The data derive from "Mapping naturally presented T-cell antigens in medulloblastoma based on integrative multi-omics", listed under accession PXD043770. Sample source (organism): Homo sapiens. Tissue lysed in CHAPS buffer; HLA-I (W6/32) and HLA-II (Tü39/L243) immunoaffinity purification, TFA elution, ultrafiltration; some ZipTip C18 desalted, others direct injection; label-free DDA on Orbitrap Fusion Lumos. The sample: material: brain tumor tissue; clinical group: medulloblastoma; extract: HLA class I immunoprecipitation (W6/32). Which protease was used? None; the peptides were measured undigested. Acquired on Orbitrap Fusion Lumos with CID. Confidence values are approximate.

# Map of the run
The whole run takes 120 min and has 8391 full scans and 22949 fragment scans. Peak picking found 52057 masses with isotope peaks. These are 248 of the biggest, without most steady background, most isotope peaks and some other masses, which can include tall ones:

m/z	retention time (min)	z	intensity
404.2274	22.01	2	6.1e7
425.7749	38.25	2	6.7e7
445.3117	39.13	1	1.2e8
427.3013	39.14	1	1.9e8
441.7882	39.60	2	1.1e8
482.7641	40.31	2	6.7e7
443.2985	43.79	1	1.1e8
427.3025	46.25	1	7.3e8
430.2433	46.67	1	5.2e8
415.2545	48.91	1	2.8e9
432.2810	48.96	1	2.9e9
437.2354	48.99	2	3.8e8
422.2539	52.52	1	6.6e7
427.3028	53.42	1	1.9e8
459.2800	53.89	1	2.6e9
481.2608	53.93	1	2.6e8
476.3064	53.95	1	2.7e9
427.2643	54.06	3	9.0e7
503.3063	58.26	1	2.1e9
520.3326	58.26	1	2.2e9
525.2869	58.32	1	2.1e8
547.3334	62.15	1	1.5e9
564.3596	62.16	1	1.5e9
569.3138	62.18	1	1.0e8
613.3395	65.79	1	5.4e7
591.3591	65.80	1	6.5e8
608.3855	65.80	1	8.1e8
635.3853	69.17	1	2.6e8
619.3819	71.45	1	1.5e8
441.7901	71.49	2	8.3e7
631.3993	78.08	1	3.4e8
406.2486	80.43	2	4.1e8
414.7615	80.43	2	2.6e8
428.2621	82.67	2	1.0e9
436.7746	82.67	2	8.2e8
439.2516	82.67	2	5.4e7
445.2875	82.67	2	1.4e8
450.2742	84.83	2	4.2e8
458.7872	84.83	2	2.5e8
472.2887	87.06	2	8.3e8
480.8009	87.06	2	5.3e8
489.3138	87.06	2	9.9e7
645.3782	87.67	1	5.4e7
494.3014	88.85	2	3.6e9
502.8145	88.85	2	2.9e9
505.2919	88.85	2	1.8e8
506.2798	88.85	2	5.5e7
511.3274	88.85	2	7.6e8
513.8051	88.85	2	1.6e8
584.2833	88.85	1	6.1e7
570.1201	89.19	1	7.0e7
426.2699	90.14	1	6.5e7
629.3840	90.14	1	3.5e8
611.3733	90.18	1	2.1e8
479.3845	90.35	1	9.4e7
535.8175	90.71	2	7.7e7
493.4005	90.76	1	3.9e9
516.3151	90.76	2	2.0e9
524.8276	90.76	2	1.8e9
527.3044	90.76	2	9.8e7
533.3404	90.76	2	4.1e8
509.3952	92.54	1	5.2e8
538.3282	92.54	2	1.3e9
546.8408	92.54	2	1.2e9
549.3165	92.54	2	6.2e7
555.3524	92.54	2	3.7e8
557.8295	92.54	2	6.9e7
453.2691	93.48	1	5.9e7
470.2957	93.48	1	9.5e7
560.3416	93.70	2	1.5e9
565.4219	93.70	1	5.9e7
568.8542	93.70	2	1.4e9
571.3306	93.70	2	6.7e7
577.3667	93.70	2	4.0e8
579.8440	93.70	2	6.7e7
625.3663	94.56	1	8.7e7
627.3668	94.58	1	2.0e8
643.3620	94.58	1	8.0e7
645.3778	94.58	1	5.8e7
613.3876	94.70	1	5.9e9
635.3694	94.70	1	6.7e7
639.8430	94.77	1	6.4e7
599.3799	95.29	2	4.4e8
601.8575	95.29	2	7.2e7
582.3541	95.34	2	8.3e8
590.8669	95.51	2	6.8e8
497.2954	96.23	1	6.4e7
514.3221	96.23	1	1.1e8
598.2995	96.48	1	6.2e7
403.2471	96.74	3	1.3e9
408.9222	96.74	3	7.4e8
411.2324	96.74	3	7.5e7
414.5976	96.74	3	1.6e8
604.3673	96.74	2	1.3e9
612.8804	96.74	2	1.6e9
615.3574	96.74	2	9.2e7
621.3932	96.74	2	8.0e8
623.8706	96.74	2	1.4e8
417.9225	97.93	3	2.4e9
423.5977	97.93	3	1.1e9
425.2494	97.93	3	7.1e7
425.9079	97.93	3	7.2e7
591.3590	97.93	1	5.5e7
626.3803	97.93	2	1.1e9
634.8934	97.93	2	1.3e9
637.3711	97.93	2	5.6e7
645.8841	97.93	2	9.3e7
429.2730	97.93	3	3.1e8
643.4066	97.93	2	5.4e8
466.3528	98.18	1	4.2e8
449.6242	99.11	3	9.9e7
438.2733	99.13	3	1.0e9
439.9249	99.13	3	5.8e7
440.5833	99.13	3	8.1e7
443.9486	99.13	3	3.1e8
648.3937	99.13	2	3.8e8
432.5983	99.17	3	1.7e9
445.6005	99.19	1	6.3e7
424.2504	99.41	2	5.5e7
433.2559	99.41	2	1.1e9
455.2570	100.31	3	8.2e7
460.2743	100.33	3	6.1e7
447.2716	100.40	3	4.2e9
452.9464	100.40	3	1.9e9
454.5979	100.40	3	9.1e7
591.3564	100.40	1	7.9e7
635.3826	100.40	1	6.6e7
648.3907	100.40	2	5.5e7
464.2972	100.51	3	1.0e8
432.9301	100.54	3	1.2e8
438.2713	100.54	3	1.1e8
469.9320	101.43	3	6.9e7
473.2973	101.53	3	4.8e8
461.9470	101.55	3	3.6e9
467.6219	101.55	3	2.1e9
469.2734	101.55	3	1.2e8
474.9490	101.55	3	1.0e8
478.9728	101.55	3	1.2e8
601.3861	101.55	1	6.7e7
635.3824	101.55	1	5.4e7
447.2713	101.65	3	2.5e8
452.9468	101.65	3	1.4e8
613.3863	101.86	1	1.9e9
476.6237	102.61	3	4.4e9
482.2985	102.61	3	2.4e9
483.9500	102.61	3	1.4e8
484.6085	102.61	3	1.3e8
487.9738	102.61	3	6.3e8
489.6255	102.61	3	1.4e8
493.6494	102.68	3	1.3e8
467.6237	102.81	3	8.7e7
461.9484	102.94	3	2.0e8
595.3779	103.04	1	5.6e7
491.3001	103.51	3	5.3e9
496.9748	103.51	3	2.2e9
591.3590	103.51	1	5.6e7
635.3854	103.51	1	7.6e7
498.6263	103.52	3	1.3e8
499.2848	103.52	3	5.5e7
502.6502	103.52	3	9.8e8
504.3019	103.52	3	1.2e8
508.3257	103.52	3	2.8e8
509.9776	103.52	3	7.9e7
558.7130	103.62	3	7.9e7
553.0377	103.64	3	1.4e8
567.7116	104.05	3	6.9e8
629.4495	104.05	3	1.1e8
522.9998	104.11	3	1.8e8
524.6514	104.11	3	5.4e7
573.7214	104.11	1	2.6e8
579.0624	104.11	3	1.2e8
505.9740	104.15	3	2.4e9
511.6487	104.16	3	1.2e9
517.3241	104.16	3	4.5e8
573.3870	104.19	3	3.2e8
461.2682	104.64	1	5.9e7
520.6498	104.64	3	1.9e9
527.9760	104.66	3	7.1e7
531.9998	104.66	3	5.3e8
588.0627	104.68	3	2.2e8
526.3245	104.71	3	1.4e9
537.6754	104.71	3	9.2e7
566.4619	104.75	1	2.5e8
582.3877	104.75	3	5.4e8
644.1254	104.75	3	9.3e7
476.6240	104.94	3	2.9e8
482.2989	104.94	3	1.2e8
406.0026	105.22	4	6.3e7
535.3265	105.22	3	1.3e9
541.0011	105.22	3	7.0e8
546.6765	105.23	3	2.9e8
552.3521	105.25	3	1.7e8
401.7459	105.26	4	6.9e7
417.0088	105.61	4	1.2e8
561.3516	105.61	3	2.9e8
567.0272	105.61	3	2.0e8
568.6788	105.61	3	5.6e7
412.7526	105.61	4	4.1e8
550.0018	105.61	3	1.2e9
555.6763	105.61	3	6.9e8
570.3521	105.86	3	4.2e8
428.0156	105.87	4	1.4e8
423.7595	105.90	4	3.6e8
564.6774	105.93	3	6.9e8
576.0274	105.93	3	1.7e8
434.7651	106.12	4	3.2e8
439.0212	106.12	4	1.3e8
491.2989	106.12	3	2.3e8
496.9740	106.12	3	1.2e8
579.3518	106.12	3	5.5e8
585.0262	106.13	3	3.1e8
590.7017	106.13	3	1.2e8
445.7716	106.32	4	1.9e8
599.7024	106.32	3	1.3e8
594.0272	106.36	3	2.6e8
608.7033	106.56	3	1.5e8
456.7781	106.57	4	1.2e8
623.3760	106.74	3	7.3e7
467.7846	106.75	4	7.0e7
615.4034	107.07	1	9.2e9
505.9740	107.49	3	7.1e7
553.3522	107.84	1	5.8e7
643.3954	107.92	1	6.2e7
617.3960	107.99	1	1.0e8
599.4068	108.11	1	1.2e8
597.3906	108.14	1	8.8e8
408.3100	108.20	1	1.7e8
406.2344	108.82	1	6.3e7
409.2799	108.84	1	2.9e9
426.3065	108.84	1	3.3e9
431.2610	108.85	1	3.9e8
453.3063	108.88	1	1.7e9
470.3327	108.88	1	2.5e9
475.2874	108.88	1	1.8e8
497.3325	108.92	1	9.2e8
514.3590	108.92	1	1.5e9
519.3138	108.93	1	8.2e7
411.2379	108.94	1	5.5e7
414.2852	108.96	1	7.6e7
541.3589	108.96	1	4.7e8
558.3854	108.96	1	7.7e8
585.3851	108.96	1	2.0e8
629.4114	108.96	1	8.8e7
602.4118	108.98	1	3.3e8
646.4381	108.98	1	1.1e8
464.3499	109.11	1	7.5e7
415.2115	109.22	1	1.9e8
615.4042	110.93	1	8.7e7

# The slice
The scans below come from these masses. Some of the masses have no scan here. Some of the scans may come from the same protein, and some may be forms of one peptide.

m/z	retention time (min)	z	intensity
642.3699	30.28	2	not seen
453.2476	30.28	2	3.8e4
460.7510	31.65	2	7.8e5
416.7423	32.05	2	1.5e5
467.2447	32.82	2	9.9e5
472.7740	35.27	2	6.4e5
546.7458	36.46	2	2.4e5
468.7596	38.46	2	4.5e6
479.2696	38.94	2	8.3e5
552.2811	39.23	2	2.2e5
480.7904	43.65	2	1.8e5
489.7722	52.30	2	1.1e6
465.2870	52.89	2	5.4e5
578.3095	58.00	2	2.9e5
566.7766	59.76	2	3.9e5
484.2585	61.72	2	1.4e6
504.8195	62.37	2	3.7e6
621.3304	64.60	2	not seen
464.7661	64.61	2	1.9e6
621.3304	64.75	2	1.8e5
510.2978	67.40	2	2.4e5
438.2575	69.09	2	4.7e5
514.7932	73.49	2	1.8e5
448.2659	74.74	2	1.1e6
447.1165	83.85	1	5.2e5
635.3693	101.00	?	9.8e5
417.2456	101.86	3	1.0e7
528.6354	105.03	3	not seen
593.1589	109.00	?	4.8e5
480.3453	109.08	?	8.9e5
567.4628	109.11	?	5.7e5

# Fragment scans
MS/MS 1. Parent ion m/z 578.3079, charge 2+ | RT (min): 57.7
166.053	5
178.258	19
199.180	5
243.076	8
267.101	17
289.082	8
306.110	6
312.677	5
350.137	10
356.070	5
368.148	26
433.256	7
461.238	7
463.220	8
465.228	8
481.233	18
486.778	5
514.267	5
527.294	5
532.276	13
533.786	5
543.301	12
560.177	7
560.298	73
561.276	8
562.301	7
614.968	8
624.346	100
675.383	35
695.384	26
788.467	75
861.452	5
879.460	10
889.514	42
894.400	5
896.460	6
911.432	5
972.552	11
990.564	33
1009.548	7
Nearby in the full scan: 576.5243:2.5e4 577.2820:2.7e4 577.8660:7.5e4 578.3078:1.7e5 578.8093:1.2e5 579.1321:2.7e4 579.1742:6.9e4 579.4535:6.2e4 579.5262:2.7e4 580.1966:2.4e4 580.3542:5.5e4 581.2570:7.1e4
Ions assigned: y1 at 166.053; y2 at 267.101; y3 at 368.148; y4 at 481.233; y7 at 879.460; b3 at 433.256; b4 at 562.301; b5 at 675.383; b6 at 788.467; b7 at 889.514; b8 at 990.564; y3-H2O at 350.137; y4-H2O at 463.220; y7-H2O at 861.452; b8-H2O at 972.552; b8-H2O++ at 486.778
Interpretation: YLRELLTTM(ox), 99%

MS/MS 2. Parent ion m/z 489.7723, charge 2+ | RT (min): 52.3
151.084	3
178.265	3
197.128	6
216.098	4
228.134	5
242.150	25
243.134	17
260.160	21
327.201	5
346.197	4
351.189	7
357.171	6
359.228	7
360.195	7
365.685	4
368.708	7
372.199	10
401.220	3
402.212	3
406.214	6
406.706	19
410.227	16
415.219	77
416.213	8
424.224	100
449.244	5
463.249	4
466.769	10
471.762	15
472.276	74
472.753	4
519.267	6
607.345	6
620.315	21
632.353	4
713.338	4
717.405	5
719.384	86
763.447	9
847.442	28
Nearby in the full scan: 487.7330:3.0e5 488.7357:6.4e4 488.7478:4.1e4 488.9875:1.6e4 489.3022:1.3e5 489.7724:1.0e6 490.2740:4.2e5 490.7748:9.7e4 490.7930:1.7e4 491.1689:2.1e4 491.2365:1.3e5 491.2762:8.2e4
Ions assigned: y2 at 260.160; y3 at 359.228; y5 at 607.345; y6 at 763.447; b2 at 216.098; b3 at 372.199; b4 at 519.267; b5 at 620.315; b6 at 719.384; b6++ at 360.195; b7 at 847.442; b7++ at 424.224; y2-H2O at 242.150; y2-NH3 at 243.134; b6-H2O++ at 351.189; b7-H2O++ at 415.219; internal-VQ at 228.134
Interpretation: SQRFTVQI, 99%

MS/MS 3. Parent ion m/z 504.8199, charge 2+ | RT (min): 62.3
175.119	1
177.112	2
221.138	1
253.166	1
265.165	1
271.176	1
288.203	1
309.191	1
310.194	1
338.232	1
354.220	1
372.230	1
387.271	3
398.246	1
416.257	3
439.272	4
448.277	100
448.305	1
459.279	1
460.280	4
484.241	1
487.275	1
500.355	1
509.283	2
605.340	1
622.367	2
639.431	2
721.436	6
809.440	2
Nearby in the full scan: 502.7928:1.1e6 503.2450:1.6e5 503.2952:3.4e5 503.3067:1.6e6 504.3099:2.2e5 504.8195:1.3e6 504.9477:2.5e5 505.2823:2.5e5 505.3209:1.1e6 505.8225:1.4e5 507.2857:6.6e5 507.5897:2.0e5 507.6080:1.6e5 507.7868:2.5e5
Ions assigned: y2 at 288.203; y3 at 387.271; y4 at 500.355; b4 at 509.283; b5 at 622.367; b6 at 721.436; b7++ at 439.272; y2-NH3 at 271.176; y5-NH3 at 639.431; b5-NH3 at 605.340
Interpretation: (pyro)-QQLRLVRI, 99%

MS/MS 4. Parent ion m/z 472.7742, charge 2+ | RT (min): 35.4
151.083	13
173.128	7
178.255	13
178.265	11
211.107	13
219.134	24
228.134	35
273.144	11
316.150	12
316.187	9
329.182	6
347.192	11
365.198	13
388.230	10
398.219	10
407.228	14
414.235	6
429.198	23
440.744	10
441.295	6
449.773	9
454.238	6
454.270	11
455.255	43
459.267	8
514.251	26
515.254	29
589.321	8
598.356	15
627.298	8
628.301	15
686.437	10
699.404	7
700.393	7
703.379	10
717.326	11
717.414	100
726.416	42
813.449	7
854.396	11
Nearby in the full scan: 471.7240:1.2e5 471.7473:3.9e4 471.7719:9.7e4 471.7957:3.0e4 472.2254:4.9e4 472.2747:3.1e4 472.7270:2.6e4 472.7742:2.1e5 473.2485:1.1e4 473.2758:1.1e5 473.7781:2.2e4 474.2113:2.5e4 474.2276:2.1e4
Ions assigned: y2 at 219.134; y3 at 347.192; y5 at 589.321; y6 at 717.414; b2 at 228.134; b5 at 598.356; b6 at 726.416; b7 at 813.449; b7++ at 407.228; y3-H2O at 329.182; y6-H2O at 699.404; y6-NH3 at 700.393; y7-H2O++ at 414.235; b2-NH3 at 211.107; b7-H2O++ at 398.219
Interpretation: VQKELQSI, 99%
Likely interfering peptide: AEVEPTPEA [z=2] - y3 at 316.150; b4 at 429.198; y5 at 514.251; b6 at 627.298

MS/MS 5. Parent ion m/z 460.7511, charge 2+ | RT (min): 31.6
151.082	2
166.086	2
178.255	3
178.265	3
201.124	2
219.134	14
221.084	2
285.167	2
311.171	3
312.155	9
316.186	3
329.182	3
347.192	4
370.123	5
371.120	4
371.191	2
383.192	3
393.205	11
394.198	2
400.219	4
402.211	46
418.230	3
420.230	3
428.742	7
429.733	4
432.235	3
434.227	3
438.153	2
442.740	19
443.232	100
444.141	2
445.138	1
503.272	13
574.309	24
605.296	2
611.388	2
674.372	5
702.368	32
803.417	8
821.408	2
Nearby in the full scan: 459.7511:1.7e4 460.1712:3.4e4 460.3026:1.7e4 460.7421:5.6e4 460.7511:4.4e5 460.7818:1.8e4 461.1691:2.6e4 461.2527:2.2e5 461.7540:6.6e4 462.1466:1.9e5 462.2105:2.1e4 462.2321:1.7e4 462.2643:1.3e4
Ions assigned: y2 at 219.134; y3 at 347.192; y4 at 418.230; b2 at 285.167; b3 at 432.235; b4 at 503.272; b5 at 574.309; b6 at 702.368; b7 at 803.417; b7++ at 402.211; y2-H2O at 201.124; y3-H2O at 329.182; y4-H2O at 400.219; b7-H2O++ at 393.205
Interpretation: RQFAAQTV, 99%
Likely interfering peptide: VM(ox)KTEPSI [z=2] - y3 at 316.186; b5 at 605.296; y6 at 674.372; y7 at 821.408

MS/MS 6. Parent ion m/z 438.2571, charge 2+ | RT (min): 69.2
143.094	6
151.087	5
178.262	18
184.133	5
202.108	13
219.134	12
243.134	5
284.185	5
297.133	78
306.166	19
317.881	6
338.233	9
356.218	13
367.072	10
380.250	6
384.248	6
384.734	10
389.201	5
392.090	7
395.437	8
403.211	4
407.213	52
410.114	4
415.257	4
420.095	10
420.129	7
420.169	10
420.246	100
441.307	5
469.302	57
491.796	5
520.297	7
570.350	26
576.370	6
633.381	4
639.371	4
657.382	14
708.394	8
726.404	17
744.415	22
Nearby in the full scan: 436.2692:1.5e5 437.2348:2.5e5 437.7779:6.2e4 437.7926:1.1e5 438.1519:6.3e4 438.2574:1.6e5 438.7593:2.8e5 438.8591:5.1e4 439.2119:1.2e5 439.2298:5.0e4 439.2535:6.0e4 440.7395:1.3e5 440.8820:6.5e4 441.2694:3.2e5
Ions assigned: y2 at 219.134; y3 at 306.166; y4 at 407.213; y5 at 520.297; y6 at 633.381; b2 at 243.134; b3 at 356.218; b4 at 469.302; b5 at 570.350; b6 at 657.382; b7 at 744.415; y4-H2O at 389.201; b6-H2O at 639.371; b7-H2O at 726.404; a4 at 441.307; internal-IITS at 415.257
Interpretation: IEIITSSI, 95%

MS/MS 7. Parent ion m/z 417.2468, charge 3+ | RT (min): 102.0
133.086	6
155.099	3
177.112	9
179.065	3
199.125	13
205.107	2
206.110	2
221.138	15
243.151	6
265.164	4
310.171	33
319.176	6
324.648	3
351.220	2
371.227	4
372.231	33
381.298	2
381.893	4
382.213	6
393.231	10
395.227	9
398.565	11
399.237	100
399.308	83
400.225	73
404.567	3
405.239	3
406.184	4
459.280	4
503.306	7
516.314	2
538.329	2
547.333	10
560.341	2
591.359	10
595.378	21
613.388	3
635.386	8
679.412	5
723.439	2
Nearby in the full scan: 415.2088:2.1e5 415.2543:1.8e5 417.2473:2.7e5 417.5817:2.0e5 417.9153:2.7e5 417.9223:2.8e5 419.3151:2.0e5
Ions assigned: no assignments
Interpretation: unknown

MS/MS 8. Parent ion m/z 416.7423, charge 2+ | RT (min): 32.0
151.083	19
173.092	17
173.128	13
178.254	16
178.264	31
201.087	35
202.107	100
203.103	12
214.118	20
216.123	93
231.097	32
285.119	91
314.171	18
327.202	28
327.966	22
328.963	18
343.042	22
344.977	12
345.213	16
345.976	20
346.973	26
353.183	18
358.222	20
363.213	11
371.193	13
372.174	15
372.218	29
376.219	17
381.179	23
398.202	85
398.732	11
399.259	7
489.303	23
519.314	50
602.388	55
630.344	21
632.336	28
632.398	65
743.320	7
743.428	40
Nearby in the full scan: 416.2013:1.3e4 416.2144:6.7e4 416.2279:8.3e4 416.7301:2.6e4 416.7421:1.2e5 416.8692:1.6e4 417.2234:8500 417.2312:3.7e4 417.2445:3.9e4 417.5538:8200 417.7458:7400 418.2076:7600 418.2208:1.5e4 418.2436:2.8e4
Ions assigned: y4 at 376.219; y5 at 489.303; y6 at 602.388; b2 at 231.097; b7 at 743.428; b7++ at 372.218; b7-H2O++ at 363.213; a2 at 203.103
Interpretation: TELLSKAA, 85%; or TEIGKTLA, 5%
Another sequence also explains some of the peaks.

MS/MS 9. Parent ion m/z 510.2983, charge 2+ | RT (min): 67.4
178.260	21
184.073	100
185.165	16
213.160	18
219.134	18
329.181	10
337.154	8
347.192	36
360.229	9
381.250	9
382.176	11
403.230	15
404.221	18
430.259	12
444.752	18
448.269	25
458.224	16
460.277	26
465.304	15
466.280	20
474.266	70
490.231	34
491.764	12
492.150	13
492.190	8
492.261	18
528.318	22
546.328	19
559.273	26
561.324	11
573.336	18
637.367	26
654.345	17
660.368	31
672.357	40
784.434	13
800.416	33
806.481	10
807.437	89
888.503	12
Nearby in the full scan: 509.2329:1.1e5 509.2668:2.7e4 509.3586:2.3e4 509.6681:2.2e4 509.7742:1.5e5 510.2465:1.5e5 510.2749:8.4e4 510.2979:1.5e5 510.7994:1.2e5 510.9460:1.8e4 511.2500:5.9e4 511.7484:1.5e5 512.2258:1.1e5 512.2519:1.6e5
Ions assigned: y3 at 403.230; y4 at 474.266; y5 at 573.336; y6 at 660.368; y7 at 807.437; y7++ at 404.221; b2 at 213.160; b3 at 360.229; b5 at 546.328; b8++ at 444.752; b5-H2O at 528.318; a2 at 185.165
Interpretation: VLFSVADRL, 99%
Likely interfering peptide: SLQETIQSL [z=2] - y2 at 219.134; b3 at 329.181; y3 at 347.192; b4 at 458.224; y4 at 460.277; b5 at 559.273; y5 at 561.324; b6 at 672.357; b7 at 800.416

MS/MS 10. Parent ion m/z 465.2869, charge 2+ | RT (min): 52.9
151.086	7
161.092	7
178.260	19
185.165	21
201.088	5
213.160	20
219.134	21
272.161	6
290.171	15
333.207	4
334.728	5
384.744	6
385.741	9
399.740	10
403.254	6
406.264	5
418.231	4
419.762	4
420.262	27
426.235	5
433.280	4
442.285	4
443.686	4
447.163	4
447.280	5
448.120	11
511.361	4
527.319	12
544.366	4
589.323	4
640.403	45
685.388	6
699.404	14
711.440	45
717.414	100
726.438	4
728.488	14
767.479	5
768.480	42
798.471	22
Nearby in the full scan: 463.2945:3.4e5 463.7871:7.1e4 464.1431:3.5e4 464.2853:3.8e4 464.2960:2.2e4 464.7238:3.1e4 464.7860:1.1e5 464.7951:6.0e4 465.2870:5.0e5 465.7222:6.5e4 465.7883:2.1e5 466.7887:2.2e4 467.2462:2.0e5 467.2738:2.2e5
Ions assigned: y2 at 219.134; y3 at 290.171; y4 at 403.254; y6 at 589.323; y7 at 717.414; b2 at 213.160; b5 at 527.319; b6 at 640.403; b7 at 711.440; b8 at 798.471; b8++ at 399.740; y3-H2O at 272.161; y7-H2O at 699.404; a2 at 185.165
Interpretation: VIKDAIASL, 99%

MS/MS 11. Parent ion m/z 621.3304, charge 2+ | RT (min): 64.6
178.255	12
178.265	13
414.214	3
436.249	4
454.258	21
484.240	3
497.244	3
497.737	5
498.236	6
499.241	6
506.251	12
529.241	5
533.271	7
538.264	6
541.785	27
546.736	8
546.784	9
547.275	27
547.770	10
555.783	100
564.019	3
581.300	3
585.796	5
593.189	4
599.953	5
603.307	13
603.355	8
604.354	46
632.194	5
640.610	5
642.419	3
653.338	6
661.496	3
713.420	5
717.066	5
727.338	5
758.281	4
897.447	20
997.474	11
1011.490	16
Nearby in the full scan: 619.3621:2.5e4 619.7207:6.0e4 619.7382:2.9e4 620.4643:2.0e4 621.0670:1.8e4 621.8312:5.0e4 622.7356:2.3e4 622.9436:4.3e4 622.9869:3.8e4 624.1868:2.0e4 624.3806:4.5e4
Ions assigned: y7 at 713.420; b3 at 414.214; b4 at 529.241; b6 at 727.338; b8 at 897.447; b9 at 1011.490; b9++ at 506.251; b10++ at 555.783; b9-H2O++ at 497.244; b9-NH3++ at 497.737; b10-NH3++ at 547.275; b9-NH3++ M+1 at 498.236
Interpretation: YIHDPTGLNVL, 99%

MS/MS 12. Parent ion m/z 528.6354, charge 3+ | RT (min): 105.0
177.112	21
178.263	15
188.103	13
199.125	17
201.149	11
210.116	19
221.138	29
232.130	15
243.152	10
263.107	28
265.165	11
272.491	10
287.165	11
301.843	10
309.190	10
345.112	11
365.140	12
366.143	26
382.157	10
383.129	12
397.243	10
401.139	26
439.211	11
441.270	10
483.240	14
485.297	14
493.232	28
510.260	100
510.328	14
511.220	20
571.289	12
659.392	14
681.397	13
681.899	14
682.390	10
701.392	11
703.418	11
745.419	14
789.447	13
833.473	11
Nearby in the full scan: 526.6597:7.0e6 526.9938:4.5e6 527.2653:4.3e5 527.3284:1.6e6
Ions assigned: no assignments
Interpretation: unidentified

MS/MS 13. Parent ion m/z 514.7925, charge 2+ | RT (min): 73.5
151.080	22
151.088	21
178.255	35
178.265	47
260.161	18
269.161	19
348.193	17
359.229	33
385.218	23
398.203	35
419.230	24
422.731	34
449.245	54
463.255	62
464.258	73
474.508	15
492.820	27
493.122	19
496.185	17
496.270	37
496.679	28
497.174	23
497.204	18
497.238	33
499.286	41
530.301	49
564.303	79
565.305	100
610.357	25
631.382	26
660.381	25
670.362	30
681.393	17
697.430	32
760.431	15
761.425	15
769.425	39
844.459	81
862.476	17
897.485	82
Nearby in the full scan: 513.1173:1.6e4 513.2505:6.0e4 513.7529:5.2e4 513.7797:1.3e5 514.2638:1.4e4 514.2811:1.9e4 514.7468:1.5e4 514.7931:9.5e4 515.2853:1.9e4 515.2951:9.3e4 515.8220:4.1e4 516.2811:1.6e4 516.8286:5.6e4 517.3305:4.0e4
Ions assigned: y2 at 269.161; y3 at 398.203; y5 at 610.357; y6 at 681.393; y7 at 844.459; y7++ at 422.731; b3 at 348.193; b4 at 419.230; b6 at 631.382; b7 at 760.431; b8 at 897.485; b8++ at 449.245
Interpretation: AIYAVLEHL, 99%

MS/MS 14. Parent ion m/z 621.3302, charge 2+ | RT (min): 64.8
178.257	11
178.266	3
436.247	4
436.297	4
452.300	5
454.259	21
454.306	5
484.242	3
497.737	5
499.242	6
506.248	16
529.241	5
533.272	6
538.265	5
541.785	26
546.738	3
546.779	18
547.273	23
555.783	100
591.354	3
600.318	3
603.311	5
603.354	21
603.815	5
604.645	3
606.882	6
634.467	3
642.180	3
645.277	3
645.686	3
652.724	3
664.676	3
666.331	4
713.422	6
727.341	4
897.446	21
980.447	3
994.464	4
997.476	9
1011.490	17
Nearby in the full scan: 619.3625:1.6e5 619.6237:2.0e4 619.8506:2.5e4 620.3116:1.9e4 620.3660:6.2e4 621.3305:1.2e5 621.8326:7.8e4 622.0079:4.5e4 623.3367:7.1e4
The same precursor as scan 11 and at about the same time. The peaks in common include that scan's b4, b6, b8, b9, b9++, b10++ and y7.
Ions assigned: y7 at 713.422; b4 at 529.241; b6 at 727.341; b8 at 897.446; b9 at 1011.490; b9++ at 506.248; b10++ at 555.783; b9-NH3 at 994.464; b9-NH3++ at 497.737; b10-H2O++ at 546.779; b10-NH3++ at 547.273
Interpretation: YIHDPTGLNVL, 99%

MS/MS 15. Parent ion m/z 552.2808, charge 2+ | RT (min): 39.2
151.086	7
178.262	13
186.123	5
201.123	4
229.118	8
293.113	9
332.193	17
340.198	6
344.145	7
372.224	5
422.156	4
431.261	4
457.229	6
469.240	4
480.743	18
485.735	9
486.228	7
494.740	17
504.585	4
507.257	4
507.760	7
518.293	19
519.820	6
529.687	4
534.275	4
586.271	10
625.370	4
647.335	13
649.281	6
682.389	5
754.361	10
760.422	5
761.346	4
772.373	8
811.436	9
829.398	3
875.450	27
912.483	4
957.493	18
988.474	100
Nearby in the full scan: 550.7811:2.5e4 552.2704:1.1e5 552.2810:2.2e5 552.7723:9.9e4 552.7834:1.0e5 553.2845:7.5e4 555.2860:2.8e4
Ions assigned: y4 at 332.193; y5 at 431.261; y6 at 518.293; y7 at 647.335; y8 at 760.422; y9 at 875.450; b2 at 229.118; b3 at 344.145; b4 at 457.229; b5 at 586.271; b7 at 772.373; b8 at 829.398; b9 at 957.493; b10++ at 507.760; b7-H2O at 754.361; a2 at 201.123; internal-SVGK at 372.224
Interpretation: VEDLESVGKGA, 99%
Likely interfering peptide: YEEGPGKNLP [z=2] - b2 at 293.113; b3 at 422.156; y6 at 625.370; y7 at 682.389; b7 at 761.346; y8 at 811.436; b9 at 988.474

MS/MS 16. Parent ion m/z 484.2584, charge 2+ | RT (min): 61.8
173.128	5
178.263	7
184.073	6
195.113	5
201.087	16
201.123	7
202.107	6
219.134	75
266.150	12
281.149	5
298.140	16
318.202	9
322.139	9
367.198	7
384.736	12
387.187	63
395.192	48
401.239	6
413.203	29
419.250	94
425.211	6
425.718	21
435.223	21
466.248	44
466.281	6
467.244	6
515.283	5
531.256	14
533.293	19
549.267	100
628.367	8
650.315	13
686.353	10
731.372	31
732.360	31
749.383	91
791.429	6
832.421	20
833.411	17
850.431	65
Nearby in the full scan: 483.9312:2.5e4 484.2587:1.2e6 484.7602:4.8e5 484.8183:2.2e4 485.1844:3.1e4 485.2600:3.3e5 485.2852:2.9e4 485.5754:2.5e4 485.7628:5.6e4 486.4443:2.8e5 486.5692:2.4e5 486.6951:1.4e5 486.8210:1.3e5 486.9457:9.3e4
Ions assigned: y2 at 219.134; y3 at 318.202; y4 at 419.250; y5 at 533.293; b3 at 322.139; b4 at 435.223; b5 at 549.267; b6 at 650.315; b7 at 749.383; b8 at 850.431; y2-H2O at 201.123; y4-H2O at 401.239; y5-H2O at 515.283; y6-H2O at 628.367; y7-H2O at 791.429; b5-H2O at 531.256; b7-H2O at 731.372; b7-NH3 at 732.360; b8-H2O at 832.421; b8-NH3 at 833.411
Interpretation: TGYLNTVTV, 99%

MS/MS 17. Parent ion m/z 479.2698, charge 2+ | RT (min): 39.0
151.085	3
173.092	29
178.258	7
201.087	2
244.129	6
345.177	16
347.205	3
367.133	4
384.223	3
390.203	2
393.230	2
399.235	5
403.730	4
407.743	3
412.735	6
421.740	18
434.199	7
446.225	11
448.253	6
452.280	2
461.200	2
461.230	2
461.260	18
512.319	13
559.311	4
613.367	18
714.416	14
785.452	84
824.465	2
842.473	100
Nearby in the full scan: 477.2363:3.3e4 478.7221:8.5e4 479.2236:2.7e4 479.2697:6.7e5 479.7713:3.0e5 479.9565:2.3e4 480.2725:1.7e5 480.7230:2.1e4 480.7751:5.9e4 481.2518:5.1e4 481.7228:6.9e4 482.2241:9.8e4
Ions assigned: y2 at 173.092; y3 at 244.129; y4 at 345.177; y5 at 446.225; y6 at 559.311; b3 at 399.235; b4 at 512.319; b5 at 613.367; b6 at 714.416; b7 at 785.452; b7++ at 393.230; b8 at 842.473; b8++ at 421.740; b7-H2O++ at 384.223; b8-H2O at 824.465; b8-H2O++ at 412.735
Interpretation: REILTTAGP, 99%

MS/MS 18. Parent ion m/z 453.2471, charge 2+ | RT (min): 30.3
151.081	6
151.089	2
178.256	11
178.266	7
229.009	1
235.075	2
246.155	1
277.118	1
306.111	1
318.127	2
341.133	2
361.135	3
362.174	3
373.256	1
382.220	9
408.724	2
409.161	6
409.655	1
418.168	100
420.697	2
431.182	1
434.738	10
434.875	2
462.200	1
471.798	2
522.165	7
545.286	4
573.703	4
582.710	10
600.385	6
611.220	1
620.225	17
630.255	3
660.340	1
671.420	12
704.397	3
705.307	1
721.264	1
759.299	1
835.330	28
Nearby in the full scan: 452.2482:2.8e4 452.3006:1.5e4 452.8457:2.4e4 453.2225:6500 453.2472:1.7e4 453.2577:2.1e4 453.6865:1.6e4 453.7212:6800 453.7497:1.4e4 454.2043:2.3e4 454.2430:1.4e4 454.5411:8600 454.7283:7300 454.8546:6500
Ions assigned: y2 at 246.155; y6 at 600.385; y7 at 671.420; b2 at 235.075; b3 at 306.111; b5 at 462.200; b7 at 660.340; b8++ at 408.724
Interpretation: SM(ox)AGVVVRA, 90%

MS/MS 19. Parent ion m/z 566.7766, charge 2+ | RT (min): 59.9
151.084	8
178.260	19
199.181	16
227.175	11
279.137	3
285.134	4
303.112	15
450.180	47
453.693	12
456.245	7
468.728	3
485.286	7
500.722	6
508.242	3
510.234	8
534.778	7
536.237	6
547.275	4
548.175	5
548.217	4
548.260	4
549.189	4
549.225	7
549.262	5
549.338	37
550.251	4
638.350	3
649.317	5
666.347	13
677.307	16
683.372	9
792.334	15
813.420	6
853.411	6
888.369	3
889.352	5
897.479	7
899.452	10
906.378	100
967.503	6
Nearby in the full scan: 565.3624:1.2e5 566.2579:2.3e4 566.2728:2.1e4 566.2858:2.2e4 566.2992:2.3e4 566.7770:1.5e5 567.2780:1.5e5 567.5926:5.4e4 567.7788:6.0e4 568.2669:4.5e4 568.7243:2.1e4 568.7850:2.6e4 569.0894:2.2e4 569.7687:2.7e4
Ions assigned: y2 at 303.112; y3 at 450.180; y5 at 677.307; y6 at 792.334; y7 at 906.378; y7++ at 453.693; y8++ at 510.234; b2 at 227.175; b4 at 456.245; b6 at 683.372; b8 at 967.503; y7-H2O at 888.369; y7-NH3 at 889.352; b6-NH3 at 666.347; b7-NH3 at 813.420; a2 at 199.181; p-CH4SO++ at 534.778; internal-FH at 285.134
Interpretation: LLNDNIFHM(ox), 99%

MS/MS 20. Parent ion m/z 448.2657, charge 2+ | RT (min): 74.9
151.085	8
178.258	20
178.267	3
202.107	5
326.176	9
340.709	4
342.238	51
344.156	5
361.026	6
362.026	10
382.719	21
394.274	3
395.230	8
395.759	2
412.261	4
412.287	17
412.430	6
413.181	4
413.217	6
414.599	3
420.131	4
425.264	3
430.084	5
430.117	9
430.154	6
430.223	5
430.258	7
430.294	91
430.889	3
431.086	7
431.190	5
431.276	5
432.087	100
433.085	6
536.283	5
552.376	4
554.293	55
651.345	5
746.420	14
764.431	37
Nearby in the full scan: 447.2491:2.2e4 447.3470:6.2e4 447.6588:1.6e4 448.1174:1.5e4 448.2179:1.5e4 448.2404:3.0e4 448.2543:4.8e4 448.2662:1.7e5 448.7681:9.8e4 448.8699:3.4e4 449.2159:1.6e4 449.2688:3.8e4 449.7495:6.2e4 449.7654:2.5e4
Ions assigned: y3 at 342.238; y5 at 552.376; b3 at 344.156; b5 at 554.293; b6 at 651.345; b7 at 764.431; b5-H2O at 536.283; b7-H2O at 746.420
Interpretation: NTQPIPIL, 40%; or NQTPLPLI, 30%
Another sequence also explains some of the peaks.

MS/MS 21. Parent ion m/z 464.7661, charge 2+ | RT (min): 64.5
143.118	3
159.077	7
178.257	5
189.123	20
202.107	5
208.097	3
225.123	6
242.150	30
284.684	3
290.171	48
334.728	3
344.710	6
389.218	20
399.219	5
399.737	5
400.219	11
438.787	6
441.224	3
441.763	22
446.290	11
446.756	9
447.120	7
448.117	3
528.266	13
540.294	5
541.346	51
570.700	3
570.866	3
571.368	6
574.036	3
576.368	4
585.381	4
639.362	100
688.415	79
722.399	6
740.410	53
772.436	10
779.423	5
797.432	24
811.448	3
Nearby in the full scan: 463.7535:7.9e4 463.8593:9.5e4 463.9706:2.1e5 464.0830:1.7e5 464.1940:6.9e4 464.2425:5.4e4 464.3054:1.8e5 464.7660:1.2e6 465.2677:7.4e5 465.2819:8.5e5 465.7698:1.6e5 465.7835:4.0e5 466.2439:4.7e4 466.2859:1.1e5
Ions assigned: y2 at 189.123; y3 at 290.171; y7 at 772.436; b4 at 441.224; b5 at 540.294; b6 at 639.362; b7 at 740.410; b8 at 797.432; b8++ at 399.219; b7-H2O at 722.399; b8-H2O at 779.423; internal-TG at 159.077
Interpretation: GVFHVVTGL, 99%

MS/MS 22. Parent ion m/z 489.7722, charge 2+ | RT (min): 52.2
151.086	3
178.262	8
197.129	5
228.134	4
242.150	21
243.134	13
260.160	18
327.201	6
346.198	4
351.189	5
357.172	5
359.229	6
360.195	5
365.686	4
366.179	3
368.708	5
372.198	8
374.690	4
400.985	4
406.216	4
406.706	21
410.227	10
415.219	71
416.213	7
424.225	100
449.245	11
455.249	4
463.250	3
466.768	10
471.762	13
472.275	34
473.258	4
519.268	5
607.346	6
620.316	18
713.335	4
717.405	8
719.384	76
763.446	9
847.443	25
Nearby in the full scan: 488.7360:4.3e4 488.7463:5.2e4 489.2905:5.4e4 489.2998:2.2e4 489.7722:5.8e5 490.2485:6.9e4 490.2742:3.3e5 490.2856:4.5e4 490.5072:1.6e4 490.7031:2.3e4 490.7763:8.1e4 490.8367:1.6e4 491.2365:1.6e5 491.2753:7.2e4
The same precursor as scan 2 and at about the same time. Shared peaks include scan 2's b6, b6++, b7, b7++, y2, y3, y5 and y6.
Ions assigned: y2 at 260.160; y3 at 359.229; y5 at 607.346; y6 at 763.446; b3 at 372.198; b4 at 519.268; b5 at 620.316; b6 at 719.384; b6++ at 360.195; b7 at 847.443; b7++ at 424.225; y2-H2O at 242.150; y2-NH3 at 243.134; b6-H2O++ at 351.189; b7-H2O++ at 415.219; internal-VQ at 228.134
Interpretation: SQRFTVQI, 99%

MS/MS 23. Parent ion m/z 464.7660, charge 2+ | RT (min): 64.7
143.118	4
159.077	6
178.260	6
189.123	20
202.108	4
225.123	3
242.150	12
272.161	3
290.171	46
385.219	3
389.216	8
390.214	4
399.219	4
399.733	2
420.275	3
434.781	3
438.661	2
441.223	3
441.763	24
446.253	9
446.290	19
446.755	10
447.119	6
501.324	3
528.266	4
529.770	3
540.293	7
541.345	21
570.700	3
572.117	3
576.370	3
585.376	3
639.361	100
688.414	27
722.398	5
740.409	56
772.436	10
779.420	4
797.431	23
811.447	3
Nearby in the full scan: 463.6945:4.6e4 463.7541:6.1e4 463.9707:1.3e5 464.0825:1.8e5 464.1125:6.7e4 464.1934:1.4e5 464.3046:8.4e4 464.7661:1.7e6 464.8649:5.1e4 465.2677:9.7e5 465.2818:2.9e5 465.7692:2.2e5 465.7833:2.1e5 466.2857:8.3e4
The same precursor as scan 21 and at about the same time. The peaks in common include that scan's b5, b6, b7, b8, b8++, y2, y3 and y7.
Ions assigned: y2 at 189.123; y3 at 290.171; y7 at 772.436; b4 at 441.223; b5 at 540.293; b6 at 639.361; b7 at 740.409; b8 at 797.431; b8++ at 399.219; y3-H2O at 272.161; b7-H2O at 722.398; b8-H2O at 779.420; b8-H2O++ at 390.214; internal-TG at 159.077
Interpretation: GVFHVVTGL, 99%

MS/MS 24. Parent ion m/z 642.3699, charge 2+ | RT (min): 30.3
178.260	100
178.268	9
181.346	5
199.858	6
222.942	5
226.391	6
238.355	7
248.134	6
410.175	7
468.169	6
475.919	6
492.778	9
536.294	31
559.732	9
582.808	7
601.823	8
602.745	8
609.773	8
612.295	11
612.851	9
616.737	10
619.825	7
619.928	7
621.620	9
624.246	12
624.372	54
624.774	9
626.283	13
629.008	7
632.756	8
Ions assigned: no assignments
Interpretation: no peptide assigned

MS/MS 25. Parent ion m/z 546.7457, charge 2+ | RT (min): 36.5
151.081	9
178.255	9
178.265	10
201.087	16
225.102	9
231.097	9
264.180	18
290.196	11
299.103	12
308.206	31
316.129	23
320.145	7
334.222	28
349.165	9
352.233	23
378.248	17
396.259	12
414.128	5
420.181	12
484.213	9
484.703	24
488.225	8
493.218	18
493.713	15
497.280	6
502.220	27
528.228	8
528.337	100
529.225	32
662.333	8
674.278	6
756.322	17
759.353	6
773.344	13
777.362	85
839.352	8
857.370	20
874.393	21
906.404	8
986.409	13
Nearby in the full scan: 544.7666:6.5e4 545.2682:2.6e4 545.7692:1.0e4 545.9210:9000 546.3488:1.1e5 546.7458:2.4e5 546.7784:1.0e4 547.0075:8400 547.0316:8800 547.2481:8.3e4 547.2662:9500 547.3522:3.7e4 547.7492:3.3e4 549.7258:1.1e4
Ions assigned: y3 at 320.145; y6 at 662.333; y7 at 777.362; y8 at 906.404; b2 at 316.129; b5 at 674.278; b6 at 773.344; b7 at 874.393; b8++ at 502.220; y2-H2O at 201.087; y7-H2O at 759.353; b6-NH3 at 756.322; b7-NH3 at 857.370; b8-NH3 at 986.409; b8-H2O++ at 493.218; b8-NH3++ at 493.713; internal-TE at 231.097
Interpretation: WEDDKVTEA, 99%

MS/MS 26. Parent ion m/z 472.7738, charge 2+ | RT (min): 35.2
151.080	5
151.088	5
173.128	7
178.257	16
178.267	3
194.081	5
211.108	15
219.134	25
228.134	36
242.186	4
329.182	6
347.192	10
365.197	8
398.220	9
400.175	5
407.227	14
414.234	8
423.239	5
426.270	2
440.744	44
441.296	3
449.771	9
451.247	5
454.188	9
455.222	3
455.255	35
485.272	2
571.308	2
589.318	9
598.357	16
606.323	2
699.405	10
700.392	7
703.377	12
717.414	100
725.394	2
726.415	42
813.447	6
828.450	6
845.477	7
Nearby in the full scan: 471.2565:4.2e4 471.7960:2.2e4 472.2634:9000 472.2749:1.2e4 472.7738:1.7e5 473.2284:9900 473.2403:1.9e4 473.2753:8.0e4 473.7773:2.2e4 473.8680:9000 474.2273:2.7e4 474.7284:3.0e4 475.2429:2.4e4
Same precursor as scan 4 and at about the same time. Shared peaks include that scan's b5, b6, b7, b7++, y2, y3, y5 and y6.
Ions assigned: y2 at 219.134; y3 at 347.192; y5 at 589.318; y6 at 717.414; y7 at 845.477; y7++ at 423.239; b2 at 228.134; b4 at 485.272; b5 at 598.357; b6 at 726.415; b7 at 813.447; b7++ at 407.227; y3-H2O at 329.182; y5-H2O at 571.308; y6-H2O at 699.405; y6-NH3 at 700.392; y7-NH3 at 828.450; y7-H2O++ at 414.234; b2-NH3 at 211.108; b7-H2O++ at 398.220
Interpretation: VQKELQSI, 99%

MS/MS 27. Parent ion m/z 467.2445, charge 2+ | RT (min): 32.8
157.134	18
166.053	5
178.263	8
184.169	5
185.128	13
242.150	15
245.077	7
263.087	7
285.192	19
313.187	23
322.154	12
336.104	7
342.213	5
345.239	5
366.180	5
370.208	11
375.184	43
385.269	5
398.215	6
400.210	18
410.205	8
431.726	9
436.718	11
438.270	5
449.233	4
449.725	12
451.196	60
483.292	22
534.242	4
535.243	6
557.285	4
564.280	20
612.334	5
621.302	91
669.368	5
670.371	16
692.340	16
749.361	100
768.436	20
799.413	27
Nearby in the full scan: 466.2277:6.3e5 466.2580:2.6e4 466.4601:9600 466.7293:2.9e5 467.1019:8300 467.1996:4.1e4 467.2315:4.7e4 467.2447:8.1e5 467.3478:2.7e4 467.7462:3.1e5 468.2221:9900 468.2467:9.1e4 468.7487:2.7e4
Ions assigned: y1 at 166.053; y2 at 322.154; y3 at 451.196; y4 at 564.280; y5 at 621.302; y6 at 692.340; y7 at 749.361; y7++ at 375.184; y8++ at 431.726; b2 at 185.128; b3 at 242.150; b4 at 313.187; b5 at 370.208; b6 at 483.292; b7 at 612.334; b8 at 768.436; y7-H2O++ at 366.180; a2 at 157.134; a4 at 285.192; a5 at 342.213
Interpretation: ALGAGIERM(ox), 99%

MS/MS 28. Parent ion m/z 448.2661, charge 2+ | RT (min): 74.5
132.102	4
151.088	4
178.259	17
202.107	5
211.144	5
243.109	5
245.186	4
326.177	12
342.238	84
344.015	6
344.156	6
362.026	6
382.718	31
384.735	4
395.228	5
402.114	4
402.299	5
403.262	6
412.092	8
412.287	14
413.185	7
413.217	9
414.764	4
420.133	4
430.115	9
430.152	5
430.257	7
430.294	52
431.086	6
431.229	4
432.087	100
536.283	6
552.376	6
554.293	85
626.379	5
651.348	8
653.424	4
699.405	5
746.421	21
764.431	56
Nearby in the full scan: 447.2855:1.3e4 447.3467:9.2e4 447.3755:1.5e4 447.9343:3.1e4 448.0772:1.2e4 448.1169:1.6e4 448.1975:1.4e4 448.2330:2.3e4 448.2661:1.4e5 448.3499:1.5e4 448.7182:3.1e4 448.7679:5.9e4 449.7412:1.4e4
Ions assigned: y1 at 132.102; y2 at 245.186; y3 at 342.238; y5 at 552.376; y6 at 653.424; b2 at 243.109; b3 at 344.156; b5 at 554.293; b6 at 651.348; b7 at 764.431; b5-H2O at 536.283; b7-H2O at 746.421; internal-PL at 211.144
Interpretation: NQTPLPLI, 98%

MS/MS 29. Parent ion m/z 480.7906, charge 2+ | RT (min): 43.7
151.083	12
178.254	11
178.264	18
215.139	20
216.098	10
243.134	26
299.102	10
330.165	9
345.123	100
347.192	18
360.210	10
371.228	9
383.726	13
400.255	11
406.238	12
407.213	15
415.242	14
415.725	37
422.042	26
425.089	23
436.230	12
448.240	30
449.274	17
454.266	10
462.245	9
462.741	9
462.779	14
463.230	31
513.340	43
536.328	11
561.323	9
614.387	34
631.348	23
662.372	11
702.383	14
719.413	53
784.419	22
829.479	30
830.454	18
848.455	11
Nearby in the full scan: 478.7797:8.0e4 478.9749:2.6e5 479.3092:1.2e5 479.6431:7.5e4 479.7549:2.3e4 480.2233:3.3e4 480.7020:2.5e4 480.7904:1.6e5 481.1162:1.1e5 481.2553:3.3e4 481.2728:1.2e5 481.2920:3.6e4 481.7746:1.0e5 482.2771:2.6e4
Ions assigned: y3 at 347.192; y4 at 448.240; y5 at 561.323; y6 at 662.372; b4 at 400.255; b5 at 513.340; b6 at 614.387; b8 at 829.479; b8++ at 415.242; y2-NH3 at 243.134; y3-NH3 at 330.165; b8-H2O++ at 406.238
Interpretation: KVATLTSQL, 99%
Likely interfering peptide: IEKIM(ox)AQI [z=2] - b3 at 371.228; b5 at 631.348; b6 at 702.383; y6 at 719.413; y7 at 848.455

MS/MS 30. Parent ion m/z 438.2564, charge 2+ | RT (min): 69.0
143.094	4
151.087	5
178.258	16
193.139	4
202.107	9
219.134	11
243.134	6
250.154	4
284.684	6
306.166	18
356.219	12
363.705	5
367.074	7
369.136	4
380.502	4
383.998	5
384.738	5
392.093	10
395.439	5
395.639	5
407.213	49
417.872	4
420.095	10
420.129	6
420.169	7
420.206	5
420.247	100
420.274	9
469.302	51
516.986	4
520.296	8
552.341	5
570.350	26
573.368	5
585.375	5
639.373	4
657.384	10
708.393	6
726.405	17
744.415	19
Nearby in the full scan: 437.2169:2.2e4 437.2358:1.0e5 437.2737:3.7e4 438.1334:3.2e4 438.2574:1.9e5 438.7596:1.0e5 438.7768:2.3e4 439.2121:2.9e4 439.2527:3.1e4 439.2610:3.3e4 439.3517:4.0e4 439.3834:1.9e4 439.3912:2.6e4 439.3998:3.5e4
Same precursor as scan 6 and at about the same time. The peaks in common include that scan's b4, b5, b6, b7, y2, y3, y4 and y5.
Ions assigned: y2 at 219.134; y3 at 306.166; y4 at 407.213; y5 at 520.296; b2 at 243.134; b3 at 356.219; b4 at 469.302; b5 at 570.350; b6 at 657.384; b7 at 744.415; b5-H2O at 552.341; b6-H2O at 639.373; b7-H2O at 726.405
Interpretation: IEIITSSI, 98%

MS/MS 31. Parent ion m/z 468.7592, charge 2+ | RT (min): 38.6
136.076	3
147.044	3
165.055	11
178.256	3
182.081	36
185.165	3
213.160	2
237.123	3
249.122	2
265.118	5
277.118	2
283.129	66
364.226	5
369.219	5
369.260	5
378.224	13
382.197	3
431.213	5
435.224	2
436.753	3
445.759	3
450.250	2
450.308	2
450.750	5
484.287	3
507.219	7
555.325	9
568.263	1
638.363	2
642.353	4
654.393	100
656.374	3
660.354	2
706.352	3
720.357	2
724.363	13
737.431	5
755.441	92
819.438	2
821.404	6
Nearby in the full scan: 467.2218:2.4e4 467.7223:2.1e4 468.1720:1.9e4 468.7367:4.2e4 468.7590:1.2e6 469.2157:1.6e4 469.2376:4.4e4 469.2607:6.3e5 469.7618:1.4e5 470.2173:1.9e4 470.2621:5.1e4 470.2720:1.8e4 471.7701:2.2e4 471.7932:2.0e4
Ions assigned: y1 at 182.081; y2 at 283.129; y3 at 382.197; y5 at 568.263; y6 at 724.363; b2 at 213.160; b3 at 369.260; b4 at 484.287; b5 at 555.325; b6 at 654.393; b7 at 755.441; b7++ at 378.224; y2-H2O at 265.118; y4-H2O at 435.224; y6-H2O at 706.352; y7-H2O at 819.438; b7-H2O at 737.431; b7-H2O++ at 369.219; a2 at 185.165; immonium Y at 136.076
Interpretation: VIRDAVTY, 99%

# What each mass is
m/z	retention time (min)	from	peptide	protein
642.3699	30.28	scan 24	unassigned	-
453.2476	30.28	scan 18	SM(ox)AGVVVRA	HNRNPM
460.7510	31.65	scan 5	RQFAAQTV	UBXN4
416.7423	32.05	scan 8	TELLSKAA	MACF1
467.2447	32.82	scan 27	ALGAGIERM(ox)	HNRNPM
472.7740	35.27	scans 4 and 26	VQKELQSI	MACF1
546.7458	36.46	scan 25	WEDDKVTEA	UBXN4
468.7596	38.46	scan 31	VIRDAVTY	H4C1
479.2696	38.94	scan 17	REILTTAGP	STAB1
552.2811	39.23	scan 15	VEDLESVGKGA	DCD, a contaminant
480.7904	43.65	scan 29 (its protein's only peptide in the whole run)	KVATLTSQL	NAV1 (or a close relative) (rests on one peptide)
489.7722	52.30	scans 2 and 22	SQRFTVQI	TAF9B
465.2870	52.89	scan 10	VIKDAIASL	MYO9B
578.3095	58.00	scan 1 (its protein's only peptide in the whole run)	YLRELLTTM(ox)	MYL12A (or a close relative) (rests on one peptide)
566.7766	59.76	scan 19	LLNDNIFHM(ox)	RB1
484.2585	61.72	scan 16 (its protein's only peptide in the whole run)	TGYLNTVTV	RACK1 (rests on one peptide)
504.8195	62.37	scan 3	(pyro)-QQLRLVRI	MACF1 (or a close relative)
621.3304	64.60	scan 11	YIHDPTGLNVL	STAB1
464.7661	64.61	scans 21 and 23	GVFHVVTGL	STAB1
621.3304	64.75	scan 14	YIHDPTGLNVL	STAB1
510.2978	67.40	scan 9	VLFSVADRL	MACF1
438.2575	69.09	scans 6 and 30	IEIITSSI	BRK1
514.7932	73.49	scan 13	AIYAVLEHL	MYO9B
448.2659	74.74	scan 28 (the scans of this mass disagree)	NQTPLPLI	TAF9B (or a close relative)
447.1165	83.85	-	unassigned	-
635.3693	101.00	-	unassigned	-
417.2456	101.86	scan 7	unassigned	-
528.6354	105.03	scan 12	unassigned	-
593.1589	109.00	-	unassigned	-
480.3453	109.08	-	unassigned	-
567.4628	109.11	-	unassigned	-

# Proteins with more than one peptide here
- Scans 2, 22 and 28: 2 peptides of Transcription initiation factor TFIID subunit 9B (TAF9B, Q9HBM6). These scans cover residues 100-107 and 180-187 of its 251 residues. 1 of the peptides could also come from a close relative.
- Scans 3, 4, 8, 9 and 26: 4 peptides of Microtubule-actin cross-linking factor 1, isoforms 1/2/3/4/5 (MACF1, Q9UPN3). These scans cover residues 1008-1016, 4658-4665, 5435-5442 and 7155-7162 of its 7388 residues. 1 of the peptides could also come from a close relative.
- Scans 5 and 25: 2 peptides of UBX domain-containing protein 4 (UBXN4, Q92575). These scans cover residues 40-48 and 346-353 of its 508 residues.
- Scans 10 and 13: 2 peptides of Unconventional myosin-IXb (MYO9B, Q13459). These scans cover residues 47-55 and 1806-1814 of its 2157 residues.
- Scans 11, 14, 17, 21 and 23: 3 peptides of Stabilin-1 (STAB1, Q9NY15). These scans cover residues 388-396, 485-493 and 693-703 of its 2570 residues.
- Scans 18 and 27: 2 peptides of Heterogeneous nuclear ribonucleoprotein M (HNRNPM, P52272). These scans cover residues 225-233 and 599-607 of its 730 residues.